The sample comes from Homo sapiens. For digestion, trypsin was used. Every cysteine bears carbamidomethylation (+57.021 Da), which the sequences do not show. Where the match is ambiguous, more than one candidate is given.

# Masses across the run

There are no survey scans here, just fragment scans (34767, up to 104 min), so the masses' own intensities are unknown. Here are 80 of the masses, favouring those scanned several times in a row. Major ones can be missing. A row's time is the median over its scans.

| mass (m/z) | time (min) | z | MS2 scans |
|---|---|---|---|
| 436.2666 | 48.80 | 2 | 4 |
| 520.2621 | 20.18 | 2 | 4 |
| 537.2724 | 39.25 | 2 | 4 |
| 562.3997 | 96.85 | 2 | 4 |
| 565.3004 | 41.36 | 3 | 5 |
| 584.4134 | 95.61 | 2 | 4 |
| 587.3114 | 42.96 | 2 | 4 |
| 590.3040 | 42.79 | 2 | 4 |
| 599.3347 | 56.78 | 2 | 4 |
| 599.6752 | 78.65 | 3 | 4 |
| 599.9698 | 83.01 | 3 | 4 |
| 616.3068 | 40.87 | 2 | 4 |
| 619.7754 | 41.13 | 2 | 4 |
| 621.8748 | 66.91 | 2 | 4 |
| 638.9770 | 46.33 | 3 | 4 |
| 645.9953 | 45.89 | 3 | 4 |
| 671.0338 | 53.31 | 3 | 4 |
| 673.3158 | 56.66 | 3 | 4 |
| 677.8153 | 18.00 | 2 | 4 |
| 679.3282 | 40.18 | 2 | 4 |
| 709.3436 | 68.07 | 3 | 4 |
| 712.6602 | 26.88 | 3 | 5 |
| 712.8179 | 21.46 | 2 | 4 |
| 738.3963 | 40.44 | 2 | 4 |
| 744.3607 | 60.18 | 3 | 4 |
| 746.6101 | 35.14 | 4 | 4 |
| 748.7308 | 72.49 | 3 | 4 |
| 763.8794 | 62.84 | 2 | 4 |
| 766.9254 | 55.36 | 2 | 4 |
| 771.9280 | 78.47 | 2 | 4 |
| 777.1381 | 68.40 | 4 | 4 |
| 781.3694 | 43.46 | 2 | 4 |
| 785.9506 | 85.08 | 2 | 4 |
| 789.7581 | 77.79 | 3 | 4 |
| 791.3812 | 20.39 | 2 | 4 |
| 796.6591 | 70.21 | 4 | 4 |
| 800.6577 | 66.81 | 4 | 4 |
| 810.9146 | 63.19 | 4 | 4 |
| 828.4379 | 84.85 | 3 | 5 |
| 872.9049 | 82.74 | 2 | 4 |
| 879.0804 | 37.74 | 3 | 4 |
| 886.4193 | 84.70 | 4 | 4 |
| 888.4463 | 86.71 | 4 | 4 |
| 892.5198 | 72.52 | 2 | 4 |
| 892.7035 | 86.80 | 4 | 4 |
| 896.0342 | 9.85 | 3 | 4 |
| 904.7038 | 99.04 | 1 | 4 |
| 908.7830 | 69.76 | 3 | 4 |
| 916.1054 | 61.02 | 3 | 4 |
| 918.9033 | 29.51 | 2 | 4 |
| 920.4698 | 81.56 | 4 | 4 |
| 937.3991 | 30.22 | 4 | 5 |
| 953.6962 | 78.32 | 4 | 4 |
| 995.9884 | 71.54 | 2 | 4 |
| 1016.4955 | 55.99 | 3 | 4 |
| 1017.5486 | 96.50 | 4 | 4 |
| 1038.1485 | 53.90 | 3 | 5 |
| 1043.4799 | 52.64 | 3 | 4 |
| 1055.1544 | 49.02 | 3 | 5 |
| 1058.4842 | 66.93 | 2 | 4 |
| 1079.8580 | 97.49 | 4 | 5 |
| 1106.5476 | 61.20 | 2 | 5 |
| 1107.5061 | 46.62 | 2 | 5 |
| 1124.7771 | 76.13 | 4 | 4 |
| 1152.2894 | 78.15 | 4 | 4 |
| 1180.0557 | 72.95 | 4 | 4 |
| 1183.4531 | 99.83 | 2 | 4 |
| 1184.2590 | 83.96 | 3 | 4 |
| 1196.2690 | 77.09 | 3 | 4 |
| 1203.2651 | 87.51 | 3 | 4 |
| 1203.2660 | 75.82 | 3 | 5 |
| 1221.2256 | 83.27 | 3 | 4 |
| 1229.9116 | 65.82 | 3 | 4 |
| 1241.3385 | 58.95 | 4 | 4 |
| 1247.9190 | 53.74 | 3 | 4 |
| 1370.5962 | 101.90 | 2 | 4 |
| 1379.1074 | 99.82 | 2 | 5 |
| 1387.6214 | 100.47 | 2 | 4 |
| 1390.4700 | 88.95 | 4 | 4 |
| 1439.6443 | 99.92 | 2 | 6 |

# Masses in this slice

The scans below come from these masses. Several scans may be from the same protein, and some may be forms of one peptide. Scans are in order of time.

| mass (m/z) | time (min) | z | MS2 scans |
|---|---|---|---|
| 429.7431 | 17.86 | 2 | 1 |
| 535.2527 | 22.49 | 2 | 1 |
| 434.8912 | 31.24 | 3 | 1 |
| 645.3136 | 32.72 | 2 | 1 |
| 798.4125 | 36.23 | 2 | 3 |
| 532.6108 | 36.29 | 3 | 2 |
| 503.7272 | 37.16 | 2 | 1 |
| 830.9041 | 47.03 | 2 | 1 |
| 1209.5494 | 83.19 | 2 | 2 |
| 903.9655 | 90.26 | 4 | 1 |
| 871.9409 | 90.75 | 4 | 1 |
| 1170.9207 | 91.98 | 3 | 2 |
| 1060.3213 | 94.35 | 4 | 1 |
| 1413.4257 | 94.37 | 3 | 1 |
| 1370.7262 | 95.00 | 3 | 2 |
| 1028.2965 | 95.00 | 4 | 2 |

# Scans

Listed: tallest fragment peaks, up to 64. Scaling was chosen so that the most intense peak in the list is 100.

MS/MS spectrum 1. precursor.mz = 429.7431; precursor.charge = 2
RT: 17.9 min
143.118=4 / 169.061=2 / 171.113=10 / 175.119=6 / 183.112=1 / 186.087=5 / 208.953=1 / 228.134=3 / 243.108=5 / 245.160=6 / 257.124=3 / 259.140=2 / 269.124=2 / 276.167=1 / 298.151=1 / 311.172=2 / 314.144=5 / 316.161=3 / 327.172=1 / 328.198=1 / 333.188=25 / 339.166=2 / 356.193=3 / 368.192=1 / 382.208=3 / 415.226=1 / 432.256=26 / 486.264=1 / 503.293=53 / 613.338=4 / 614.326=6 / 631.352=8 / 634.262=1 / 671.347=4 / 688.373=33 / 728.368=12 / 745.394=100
Proposed peptide: LGGQAVGTR - 99%
Assigned peaks: a2 143.118, b2 171.113, y1 175.119, internal-GQ 186.087, b3 228.134, internal-GGQ 243.108, internal-GQA 257.124, y2-NH3 259.140, y2 276.167, internal-GGQA 314.144, y3-NH3 316.161, a4 328.198, y3 333.188, b4-NH3 339.166, b4 356.193, y4-NH3 415.226, y4 432.256, y5-NH3 486.264, y5 503.293, y6-H2O 613.338, y6-NH3 614.326, y6 631.352, y7-NH3 671.347, y7 688.373, y8-NH3 728.368, y8 745.394

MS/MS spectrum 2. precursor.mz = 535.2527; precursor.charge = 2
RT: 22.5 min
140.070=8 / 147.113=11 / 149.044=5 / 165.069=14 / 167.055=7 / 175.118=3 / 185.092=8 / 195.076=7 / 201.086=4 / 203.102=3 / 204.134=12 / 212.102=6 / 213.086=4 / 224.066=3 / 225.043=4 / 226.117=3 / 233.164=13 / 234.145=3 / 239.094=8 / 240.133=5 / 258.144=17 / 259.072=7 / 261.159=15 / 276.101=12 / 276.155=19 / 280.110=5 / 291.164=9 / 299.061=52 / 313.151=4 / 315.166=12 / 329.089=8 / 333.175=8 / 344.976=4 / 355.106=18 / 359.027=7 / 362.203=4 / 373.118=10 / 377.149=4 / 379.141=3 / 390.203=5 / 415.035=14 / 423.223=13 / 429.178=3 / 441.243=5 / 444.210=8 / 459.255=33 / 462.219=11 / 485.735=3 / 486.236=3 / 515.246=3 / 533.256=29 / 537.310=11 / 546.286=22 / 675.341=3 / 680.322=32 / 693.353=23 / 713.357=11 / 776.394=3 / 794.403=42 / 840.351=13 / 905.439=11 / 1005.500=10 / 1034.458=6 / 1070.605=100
Proposed peptide: M(ox)QTFSPAGSK - 99%
Assigned peaks: y1 147.113, b2-CH4SO 212.102, internal-PAG 226.117, y2 234.145, b2-NH3 259.072, b2 276.101, y3 291.164, b3-CH4SO 313.151, y4 362.203, b3 377.149, y5-H2O 441.243, y5 459.255, y6 546.286, y7-H2O 675.341, y7 693.353, y8-H2O 776.394, y8 794.403, y9-NH3 905.439

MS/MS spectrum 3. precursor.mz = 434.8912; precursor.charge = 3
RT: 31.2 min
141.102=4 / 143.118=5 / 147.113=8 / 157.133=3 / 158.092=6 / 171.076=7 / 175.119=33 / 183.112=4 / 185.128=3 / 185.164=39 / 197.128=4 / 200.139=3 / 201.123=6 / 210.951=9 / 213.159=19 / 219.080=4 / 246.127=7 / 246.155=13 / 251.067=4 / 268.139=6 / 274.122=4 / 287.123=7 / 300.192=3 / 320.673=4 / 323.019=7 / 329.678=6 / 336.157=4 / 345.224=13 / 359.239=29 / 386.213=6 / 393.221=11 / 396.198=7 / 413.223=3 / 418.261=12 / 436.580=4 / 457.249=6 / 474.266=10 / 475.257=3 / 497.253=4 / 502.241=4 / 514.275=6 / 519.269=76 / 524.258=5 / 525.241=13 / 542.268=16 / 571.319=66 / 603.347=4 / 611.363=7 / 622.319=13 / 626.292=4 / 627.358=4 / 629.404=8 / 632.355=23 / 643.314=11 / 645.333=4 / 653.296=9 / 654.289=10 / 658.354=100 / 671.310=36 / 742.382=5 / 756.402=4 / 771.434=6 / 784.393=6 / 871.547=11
Proposed peptide: QRQEELCLAR - 99%
Assigned peaks: y1-NH3 158.092, y1 175.119, y2 246.155, b2-NH3 268.139, b5++ 336.157, y3 359.239, b3-NH3 396.198, b3 413.223, y4-NH3 502.241, a4 514.275, y4 519.269, b4-H2O 524.258, b4-NH3 525.241, b4 542.268, y5 632.355, a5 643.314, b5-H2O 653.296, b5-NH3 654.289, b5 671.310, a6 756.402, b6 784.393

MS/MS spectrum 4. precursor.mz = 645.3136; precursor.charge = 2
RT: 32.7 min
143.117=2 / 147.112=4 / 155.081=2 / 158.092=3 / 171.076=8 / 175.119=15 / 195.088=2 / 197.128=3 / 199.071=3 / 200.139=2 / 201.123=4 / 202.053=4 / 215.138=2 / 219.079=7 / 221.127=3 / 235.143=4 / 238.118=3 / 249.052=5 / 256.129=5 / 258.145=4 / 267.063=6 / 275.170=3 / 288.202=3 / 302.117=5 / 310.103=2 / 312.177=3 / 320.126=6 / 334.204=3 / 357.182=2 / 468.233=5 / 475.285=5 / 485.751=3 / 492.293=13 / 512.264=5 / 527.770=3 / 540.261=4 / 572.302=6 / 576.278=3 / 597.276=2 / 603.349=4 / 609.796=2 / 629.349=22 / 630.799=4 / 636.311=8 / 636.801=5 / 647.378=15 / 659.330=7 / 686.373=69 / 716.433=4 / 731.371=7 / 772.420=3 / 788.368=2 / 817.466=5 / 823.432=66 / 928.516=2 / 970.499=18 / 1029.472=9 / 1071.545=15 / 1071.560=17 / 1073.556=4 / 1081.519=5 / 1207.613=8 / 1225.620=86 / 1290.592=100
Proposed peptide: AM(ox)TFHGHGFLR - 99%
Assigned peaks: b2-CH4SO 155.081, y1-NH3 158.092, y1 175.119, internal-HG 195.088, b2 219.079, b3-CH4SO 256.129, y2 288.202, b3-H2O 302.117, b3 320.126, y8++ 485.751, y4 492.293, b6-CH4SO 597.276, y10++ 609.796, y5 629.349, precursor-H2O++ 636.311, precursor-NH3++ 636.801, y6 686.373, y7 823.432, y8 970.499, y9 1071.545

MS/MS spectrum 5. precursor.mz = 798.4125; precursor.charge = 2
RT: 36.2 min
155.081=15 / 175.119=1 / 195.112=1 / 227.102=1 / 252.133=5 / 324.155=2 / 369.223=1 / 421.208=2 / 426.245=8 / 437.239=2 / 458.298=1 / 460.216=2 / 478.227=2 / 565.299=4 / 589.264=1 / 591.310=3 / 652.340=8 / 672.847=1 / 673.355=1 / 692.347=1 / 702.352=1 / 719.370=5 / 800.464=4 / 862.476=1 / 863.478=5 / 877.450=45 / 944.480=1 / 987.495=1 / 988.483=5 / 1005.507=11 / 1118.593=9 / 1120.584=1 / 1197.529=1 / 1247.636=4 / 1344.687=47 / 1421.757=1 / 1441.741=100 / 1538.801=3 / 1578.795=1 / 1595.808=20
Proposed peptide: GPPPELQPQPEGPPR - 99%
Assigned peaks: b2 155.081, y1 175.119, internal-PP 195.112, internal-PE 227.102, b3 252.133, internal-PPE 324.155, y3 369.223, internal-PPPE 421.208, y4 426.245, internal-PPEL 437.239, b5-H2O 460.216, b5 478.227, internal-PPELQ 565.299, b6 591.310, y6 652.340, y12++ 672.847, b7 719.370, y8 877.450, b9 944.480, y9-H2O 987.495, y9-NH3 988.483, y9 1005.507, y10 1118.593, y11 1247.636, y12 1344.687, y13 1441.741, y14 1538.801, precursor 1595.808

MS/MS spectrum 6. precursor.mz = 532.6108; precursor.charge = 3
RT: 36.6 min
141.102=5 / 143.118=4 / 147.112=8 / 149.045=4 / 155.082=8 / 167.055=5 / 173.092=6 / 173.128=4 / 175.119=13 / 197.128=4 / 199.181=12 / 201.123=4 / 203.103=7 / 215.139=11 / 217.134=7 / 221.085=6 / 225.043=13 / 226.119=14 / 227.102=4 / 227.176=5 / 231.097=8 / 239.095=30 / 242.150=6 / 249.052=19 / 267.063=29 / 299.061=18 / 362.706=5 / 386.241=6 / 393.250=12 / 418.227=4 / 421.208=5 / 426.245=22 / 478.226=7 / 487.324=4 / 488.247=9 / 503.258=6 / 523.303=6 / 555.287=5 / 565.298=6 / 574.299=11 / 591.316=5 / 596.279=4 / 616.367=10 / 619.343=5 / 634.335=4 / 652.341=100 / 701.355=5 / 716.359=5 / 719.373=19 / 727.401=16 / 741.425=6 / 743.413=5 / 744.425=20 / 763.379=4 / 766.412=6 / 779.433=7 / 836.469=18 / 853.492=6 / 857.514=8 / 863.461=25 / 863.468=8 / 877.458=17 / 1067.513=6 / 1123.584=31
The same neutral mass as scan 5, in a different charge state and at about the same time. The peaks in common include scan 5's b2, b5, b6, b7, y1, y4, y6 and y8.
Proposed peptide: GPPPELQPQPEGPPR - 99%
Assigned peaks: b2 155.082, y1 175.119, internal-PPPE 421.208, y4 426.245, b5 478.226, y9++ 503.258, y5 555.287, internal-PPELQ 565.298, b6 591.316, y6-H2O 634.335, y6 652.341, b7-H2O 701.355, b7 719.373, y7-NH3 763.379, y8 877.458

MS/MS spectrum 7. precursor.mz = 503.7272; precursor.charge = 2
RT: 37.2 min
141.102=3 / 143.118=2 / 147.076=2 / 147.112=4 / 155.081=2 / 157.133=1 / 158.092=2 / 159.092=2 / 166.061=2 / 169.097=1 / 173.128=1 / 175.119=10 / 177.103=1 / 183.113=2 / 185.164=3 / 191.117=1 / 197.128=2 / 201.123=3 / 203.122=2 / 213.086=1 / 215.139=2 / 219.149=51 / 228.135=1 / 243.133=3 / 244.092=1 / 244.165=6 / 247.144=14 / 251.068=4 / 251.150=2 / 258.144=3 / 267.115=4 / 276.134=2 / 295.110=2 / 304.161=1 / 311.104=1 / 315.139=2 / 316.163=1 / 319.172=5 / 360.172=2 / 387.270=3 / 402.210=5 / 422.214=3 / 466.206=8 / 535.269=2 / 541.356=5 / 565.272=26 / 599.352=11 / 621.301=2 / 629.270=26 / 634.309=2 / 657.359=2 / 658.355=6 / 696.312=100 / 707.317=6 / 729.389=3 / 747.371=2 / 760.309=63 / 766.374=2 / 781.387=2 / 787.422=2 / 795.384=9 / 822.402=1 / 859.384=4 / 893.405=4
Proposed peptide: FVMYM(ox)GSR - 99%
Assigned peaks: y1-NH3 158.092, y1 175.119, a2 219.149, b2 247.144, internal-MY-CO 267.115, internal-MY 295.110, internal-YM(ox) 311.104, y5++ 315.139, y3 319.172, b3-H2O 360.172, y4-CH4SO 402.210, y4 466.206, y5-CH4SO 565.272, y5 629.270, y6-CH4SO 696.312, y6 760.309, y7-CH4SO 795.384, y7 859.384

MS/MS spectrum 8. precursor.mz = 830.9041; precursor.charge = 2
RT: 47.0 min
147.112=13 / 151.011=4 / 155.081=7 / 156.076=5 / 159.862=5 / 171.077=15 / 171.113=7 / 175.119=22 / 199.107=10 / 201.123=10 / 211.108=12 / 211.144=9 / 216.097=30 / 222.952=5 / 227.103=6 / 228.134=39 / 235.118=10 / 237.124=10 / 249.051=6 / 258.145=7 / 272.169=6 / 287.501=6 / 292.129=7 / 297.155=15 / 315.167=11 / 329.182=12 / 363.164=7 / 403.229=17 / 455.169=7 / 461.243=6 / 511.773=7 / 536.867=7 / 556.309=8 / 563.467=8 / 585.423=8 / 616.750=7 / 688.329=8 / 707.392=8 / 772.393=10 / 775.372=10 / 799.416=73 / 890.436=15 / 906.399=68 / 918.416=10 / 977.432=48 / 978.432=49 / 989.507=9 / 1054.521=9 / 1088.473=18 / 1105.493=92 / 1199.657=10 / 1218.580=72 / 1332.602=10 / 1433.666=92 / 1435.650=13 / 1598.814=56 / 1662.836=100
Proposed peptide: VQSQLQAMQEN(deam)VER - 90%; alternatively VQSQLQAMQ(deam)ENVER - 10%
Assigned peaks (best match): y1 175.119, b2-NH3 211.108, internal-QS 216.097, b2 228.134, b3-H2O 297.155, b3 315.167, internal-SQL 329.182, y3 403.229, b5 556.309, y7 906.399, y8 977.432, y8 isotope 978.432, y9-NH3 1088.473, y9 1105.493, y10 1218.580, y12 1433.666

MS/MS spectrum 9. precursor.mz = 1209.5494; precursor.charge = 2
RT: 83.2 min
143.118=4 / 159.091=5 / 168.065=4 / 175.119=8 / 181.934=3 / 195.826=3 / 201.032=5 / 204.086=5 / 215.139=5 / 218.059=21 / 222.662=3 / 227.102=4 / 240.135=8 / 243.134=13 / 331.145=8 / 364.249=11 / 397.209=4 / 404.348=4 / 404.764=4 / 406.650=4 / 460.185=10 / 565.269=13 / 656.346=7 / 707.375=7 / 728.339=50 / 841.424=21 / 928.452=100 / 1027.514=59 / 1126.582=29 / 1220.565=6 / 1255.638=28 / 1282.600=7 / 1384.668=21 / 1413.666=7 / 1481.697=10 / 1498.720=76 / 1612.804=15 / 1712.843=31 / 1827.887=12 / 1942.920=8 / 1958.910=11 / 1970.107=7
Proposed peptide: GCIEMDTLNEEVVSLYNFER - 99%
Assigned peaks: y1 175.119, internal-TL 215.139, b2 218.059, internal-IE 243.134, b3 331.145, b4 460.185, y4 565.269, y5 728.339, y6 841.424, y7 928.452, y8 1027.514, y9 1126.582, y10 1255.638, y11 1384.668, y12-NH3 1481.697, y12 1498.720, y14 1712.843, y15 1827.887, y16 1958.910

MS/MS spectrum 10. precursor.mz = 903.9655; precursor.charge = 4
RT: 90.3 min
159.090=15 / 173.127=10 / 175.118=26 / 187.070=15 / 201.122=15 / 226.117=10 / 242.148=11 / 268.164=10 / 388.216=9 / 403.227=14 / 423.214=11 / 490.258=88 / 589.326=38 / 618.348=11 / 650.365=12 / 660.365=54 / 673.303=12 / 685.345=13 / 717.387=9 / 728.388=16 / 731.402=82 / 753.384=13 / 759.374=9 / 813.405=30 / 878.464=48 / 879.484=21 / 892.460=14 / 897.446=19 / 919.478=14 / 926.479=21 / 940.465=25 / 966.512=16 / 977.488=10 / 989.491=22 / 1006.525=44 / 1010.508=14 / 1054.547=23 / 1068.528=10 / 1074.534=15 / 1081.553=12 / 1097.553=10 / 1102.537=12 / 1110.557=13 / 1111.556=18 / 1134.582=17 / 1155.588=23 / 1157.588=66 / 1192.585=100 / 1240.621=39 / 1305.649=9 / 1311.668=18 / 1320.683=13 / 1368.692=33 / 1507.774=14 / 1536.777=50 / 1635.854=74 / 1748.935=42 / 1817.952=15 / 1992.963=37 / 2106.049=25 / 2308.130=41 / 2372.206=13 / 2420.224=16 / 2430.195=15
Proposed peptide: KVHWVYQLGEAGPAVLSIDEDIGEQFAAVSLDR - 99%
Assigned peaks: imm. W 159.090, internal-LS-CO 173.127, y1 175.118, internal-GE 187.070, internal-LS 201.122, internal-AGP 226.117, internal-QL 242.148, internal-PAV 268.164, y3 403.227, internal-VHW 423.214, y4 490.258, y5 589.326, b5 650.365, y6 660.365, y7 731.402, y8 878.464, b18-NH3++ 966.512, y18++ 989.491, y9 1006.525, y20++ 1074.534, y11 1192.585, b11 1311.668, b12 1368.692, b14 1536.777, b15 1635.854, b16 1748.935, b17-H2O 1817.952, b21 2308.130

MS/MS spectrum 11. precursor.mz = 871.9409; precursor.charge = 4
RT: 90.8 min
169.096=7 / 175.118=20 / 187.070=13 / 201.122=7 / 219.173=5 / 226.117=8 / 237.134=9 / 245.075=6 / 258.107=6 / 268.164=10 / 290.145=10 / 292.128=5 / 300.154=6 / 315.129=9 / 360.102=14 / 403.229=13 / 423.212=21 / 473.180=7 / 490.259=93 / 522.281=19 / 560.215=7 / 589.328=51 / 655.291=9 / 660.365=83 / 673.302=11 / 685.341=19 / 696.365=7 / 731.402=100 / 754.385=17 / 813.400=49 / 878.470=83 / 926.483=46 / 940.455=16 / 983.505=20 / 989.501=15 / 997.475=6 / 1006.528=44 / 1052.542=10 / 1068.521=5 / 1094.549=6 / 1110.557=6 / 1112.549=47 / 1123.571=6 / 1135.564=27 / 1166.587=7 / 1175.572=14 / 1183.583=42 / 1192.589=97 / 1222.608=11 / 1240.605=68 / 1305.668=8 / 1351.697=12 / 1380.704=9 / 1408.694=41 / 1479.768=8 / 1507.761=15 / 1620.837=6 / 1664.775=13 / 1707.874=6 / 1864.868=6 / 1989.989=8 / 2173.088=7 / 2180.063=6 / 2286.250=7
Against scan 10, this peptide measures about 128.10 Da lighter. Recurring here: scan 10's y3, y4, y5, y6, y7, y8, y9 and y11. Moved by the same mass: scan 10's b11 to 1183.583 (b10 here), b12 to 1240.605 (b11 here), b14 to 1408.694 (b13 here), b15 to 1507.761 (b14 here), b16 to 1620.837 (b15 here).
Proposed peptide: VHWVYQLGEAGPAVLSIDEDIGEQFAAVSLDR - 99%
Assigned peaks: internal-PA 169.096, y1 175.118, internal-GE 187.070, internal-LS 201.122, internal-AGP 226.117, b2 237.134, internal-DE 245.075, internal-EQ 258.107, internal-PAV 268.164, y2 290.145, internal-YQ 292.128, internal-LGE 300.154, internal-GEQ 315.129, internal-DED 360.102, y3 403.229, b3 423.212, y4 490.259, b4 522.281, y5 589.328, y6 660.365, b5 685.341, y7 731.402, b14++ 754.385, b6 813.400, y8 878.470, b7 926.483, b8 983.505, y9 1006.528, b9 1112.549, y10 1135.564, b22-H2O++ 1166.587, b10 1183.583, y11 1192.589, b11 1240.605, y12 1305.668, a13 1380.704, b13 1408.694, a14 1479.768, b14 1507.761, b15 1620.837, y15 1664.775, b16 1707.874, y17 1864.868, b20 2180.063

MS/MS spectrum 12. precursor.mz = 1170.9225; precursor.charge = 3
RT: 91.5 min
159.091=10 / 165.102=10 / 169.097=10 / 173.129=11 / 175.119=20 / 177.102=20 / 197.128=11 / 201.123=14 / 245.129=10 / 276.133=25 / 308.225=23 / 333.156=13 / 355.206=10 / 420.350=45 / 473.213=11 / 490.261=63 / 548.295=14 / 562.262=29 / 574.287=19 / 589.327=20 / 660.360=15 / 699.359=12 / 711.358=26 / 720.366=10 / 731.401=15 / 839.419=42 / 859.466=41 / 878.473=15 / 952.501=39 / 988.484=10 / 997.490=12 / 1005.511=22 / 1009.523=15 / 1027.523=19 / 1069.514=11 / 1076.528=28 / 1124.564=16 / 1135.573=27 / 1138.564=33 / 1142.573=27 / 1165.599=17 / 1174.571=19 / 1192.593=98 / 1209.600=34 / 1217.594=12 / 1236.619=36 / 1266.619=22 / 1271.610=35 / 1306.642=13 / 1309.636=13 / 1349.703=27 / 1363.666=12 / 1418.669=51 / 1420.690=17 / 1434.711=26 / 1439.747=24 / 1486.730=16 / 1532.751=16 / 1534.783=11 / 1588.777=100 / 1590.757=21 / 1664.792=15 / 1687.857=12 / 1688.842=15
Against scan 11, this peptide measures about 26.01 Da heavier. The peaks in common include that scan's y4, y5, y6, y7, y8, y10, y11 and y15. Moved by the same mass: that scan's b4 to 548.295, b5 to 711.358, b6 to 839.419, b7 to 952.501, b8 to 1009.523.
Proposed peptide: (+26)-VHWVYQLGEAGPAVLSIDEDIGEQFAAVSLDR - 80%
Assigned peaks: imm. W 159.091, internal-PA 169.097, internal-LS-CO 173.129, y1 175.119, internal-LS 201.123, internal-QF 276.133, y4 490.261, b4 548.295, y5 589.327, y6 660.360, b5 711.358, y7 731.401, b6 839.419, y8 878.473, b7 952.501, b8 1009.523, y10 1135.573, b9 1138.564, y22-H2O++ 1142.573, y11-H2O 1174.571, y11 1192.593, b10 1209.600, b11 1266.619, y25-NH3++ 1271.610, b12 1363.666, y13 1420.690, b13 1434.711, y15 1664.792

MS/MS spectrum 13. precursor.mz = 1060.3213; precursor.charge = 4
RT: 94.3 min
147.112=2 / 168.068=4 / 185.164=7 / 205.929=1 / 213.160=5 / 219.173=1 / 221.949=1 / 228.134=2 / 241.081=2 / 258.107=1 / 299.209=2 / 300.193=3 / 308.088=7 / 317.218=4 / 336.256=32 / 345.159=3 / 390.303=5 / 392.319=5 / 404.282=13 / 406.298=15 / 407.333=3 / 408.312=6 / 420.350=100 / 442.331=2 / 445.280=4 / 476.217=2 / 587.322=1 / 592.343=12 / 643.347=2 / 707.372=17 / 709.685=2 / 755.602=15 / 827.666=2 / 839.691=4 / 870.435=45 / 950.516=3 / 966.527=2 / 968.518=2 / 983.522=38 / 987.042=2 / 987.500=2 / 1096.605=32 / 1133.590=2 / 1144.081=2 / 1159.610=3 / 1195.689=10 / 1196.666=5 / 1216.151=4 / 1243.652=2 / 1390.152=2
Proposed peptide: LVSYSGVLFFLKQQSQFLCLAVQEGSLVLLYDFGAGLK - 90%
Assigned peaks: y1 147.112, a2 185.164, b2 213.160, internal-VQ 228.134, internal-QE 258.107, y3-H2O 299.209, b3 300.193, y3 317.218, internal-CLA 345.159, y5 445.280, y6 592.343, y7 707.372, y8 870.435, b9 966.527, y9 983.522, b17++ 987.042, y10 1096.605, y11 1195.689

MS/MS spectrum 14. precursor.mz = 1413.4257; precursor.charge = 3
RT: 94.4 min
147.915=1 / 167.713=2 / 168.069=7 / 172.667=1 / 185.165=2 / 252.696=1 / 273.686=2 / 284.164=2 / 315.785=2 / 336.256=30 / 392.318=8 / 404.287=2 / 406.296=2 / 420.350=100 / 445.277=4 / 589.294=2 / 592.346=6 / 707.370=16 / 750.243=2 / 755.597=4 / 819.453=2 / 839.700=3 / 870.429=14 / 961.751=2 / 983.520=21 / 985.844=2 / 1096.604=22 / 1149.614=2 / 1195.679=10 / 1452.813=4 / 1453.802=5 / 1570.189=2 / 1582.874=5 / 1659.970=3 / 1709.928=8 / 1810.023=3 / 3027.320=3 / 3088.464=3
Same neutral mass as scan 13, in a different charge state and at about the same time. Shared peaks include that scan's y5, y6, y7, y8, y9, y10 and y11.
Proposed peptide: LVSYSGVLFFLKQQSQFLCLAVQEGSLVLLYDFGAGLK - 90%
Assigned peaks: a2 185.165, y5 445.277, b6-H2O 589.294, y6 592.346, y7 707.370, b8 819.453, y8 870.429, y9 983.520, y10 1096.604, y11 1195.679, y14 1452.813, y16 1709.928

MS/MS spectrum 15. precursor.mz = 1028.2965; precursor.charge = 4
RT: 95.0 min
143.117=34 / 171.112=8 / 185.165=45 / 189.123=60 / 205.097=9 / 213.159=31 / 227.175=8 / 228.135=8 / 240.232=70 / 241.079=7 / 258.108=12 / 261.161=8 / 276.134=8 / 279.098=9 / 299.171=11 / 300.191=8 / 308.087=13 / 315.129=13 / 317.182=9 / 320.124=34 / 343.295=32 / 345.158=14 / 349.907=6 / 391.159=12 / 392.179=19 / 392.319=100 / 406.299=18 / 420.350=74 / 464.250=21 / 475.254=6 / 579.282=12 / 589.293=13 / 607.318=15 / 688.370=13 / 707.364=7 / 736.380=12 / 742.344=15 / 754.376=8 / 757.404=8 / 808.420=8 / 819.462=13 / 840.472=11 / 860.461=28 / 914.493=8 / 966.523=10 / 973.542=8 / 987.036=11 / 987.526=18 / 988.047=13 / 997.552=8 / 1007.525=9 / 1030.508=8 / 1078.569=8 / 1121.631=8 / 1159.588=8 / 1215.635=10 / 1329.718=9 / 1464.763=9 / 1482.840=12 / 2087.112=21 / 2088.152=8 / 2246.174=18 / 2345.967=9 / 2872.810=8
Against scan 14, the neutral mass is about 128.10 Da lighter. Shared peaks include scan 14's b8. Moved by the same mass: that scan's y5 to 317.182 (y4 here), y6 to 464.250 (y5 here), y7 to 579.282 (y6 here), y8 to 742.344 (y7 here).
Proposed peptide: LVSYSGVLFFLKQQSQFLCLAVQEGSLVLLYDFGAGL - 90%
Assigned peaks: y2-H2O 171.112, a2 185.165, y2 189.123, b2 213.159, internal-FGA 276.134, y4-H2O 299.171, b3 300.191, internal-QEG 315.129, y4 317.182, internal-DFG 320.124, internal-CLA 345.158, internal-DFGA 391.159, internal-LYD 392.179, y5 464.250, y6 579.282, b6-H2O 589.293, b6 607.318, b7-H2O 688.370, y7 742.344, b8 819.462, b15-H2O++ 840.472, b9 966.523, b17++ 987.036, b21++ 1215.635, b13 1482.840, b19 2246.174

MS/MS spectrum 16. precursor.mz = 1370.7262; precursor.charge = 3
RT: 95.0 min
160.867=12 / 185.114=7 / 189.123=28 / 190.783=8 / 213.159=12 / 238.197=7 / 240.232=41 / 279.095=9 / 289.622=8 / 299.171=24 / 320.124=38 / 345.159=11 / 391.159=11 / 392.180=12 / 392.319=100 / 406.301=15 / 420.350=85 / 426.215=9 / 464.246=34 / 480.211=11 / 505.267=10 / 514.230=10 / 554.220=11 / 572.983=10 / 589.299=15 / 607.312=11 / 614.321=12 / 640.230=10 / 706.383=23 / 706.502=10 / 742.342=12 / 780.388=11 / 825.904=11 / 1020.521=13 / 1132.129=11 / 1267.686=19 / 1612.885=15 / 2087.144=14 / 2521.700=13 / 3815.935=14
The same neutral mass as scan 15, in a different charge state and at about the same time. Shared peaks include scan 15's b2, b6, y2, y5 and y7.
Proposed peptide: LVSYSGVLFFLKQQSQFLCLAVQEGSLVLLYDFGAGL - 60%
Assigned peaks: y2 189.123, b2 213.159, y4-H2O 299.171, internal-DFG 320.124, internal-CLA 345.159, internal-DFGA 391.159, internal-LYD 392.180, y5 464.246, internal-LLYD 505.267, b6-H2O 589.299, b6 607.312, b7 706.383, y7 742.342, y12 1267.686

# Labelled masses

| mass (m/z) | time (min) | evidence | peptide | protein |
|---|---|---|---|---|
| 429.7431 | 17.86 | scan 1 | LGGQAVGTR | LAMA5 |
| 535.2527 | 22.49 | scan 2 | M(ox)QTFSPAGSK | LAMA5 |
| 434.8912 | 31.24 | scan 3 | QRQEELCLAR | RBP4 |
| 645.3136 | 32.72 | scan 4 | AM(ox)TFHGHGFLR | LAMA5 |
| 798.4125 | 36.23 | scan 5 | GPPPELQPQPEGPPR | LAMA5 |
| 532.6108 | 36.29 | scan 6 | GPPPELQPQPEGPPR | LAMA5 |
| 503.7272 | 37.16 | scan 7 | FVMYM(ox)GSR | LAMA5 |
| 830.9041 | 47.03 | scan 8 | VQSQLQAMQEN(deam)VER (site uncertain) | LAMA5 |
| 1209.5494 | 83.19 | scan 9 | GCIEMDTLNEEVVSLYNFER | LAMA5 |
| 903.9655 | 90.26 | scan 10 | KVHWVYQLGEAGPAVLSIDEDIGEQFAAVSLDR | LAMA5 |
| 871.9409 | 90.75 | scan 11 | VHWVYQLGEAGPAVLSIDEDIGEQFAAVSLDR | LAMA5 |
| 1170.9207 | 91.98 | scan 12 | (+26)-VHWVYQLGEAGPAVLSIDEDIGEQFAAVSLDR (uncertain) | LAMA5, if the peptide is right |
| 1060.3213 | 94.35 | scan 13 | LVSYSGVLFFLKQQSQFLCLAVQEGSLVLLYDFGAGLK | LAMA5 |
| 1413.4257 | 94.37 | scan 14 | LVSYSGVLFFLKQQSQFLCLAVQEGSLVLLYDFGAGLK | LAMA5 |
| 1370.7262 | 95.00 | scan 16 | LVSYSGVLFFLKQQSQFLCLAVQEGSLVLLYDFGAGL (uncertain) | LAMA5, if the peptide is right |
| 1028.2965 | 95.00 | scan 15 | LVSYSGVLFFLKQQSQFLCLAVQEGSLVLLYDFGAGL | LAMA5 |

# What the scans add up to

- Scans 1, 2, 4, 5, 6, 7, 8, 9, 10, 11, 13, 14 and 15: 11 peptides of Laminin subunit alpha-5 (LAMA5, O15230). These scans cover residues 2250-2258, 2472-2481, 2646-2659, 2781-2788, 2803-2835, 2898-2917, 2972-3009, 3124-3134 and 3229-3243 of its 3695 residues. Scans 12 and 16 may belong here too.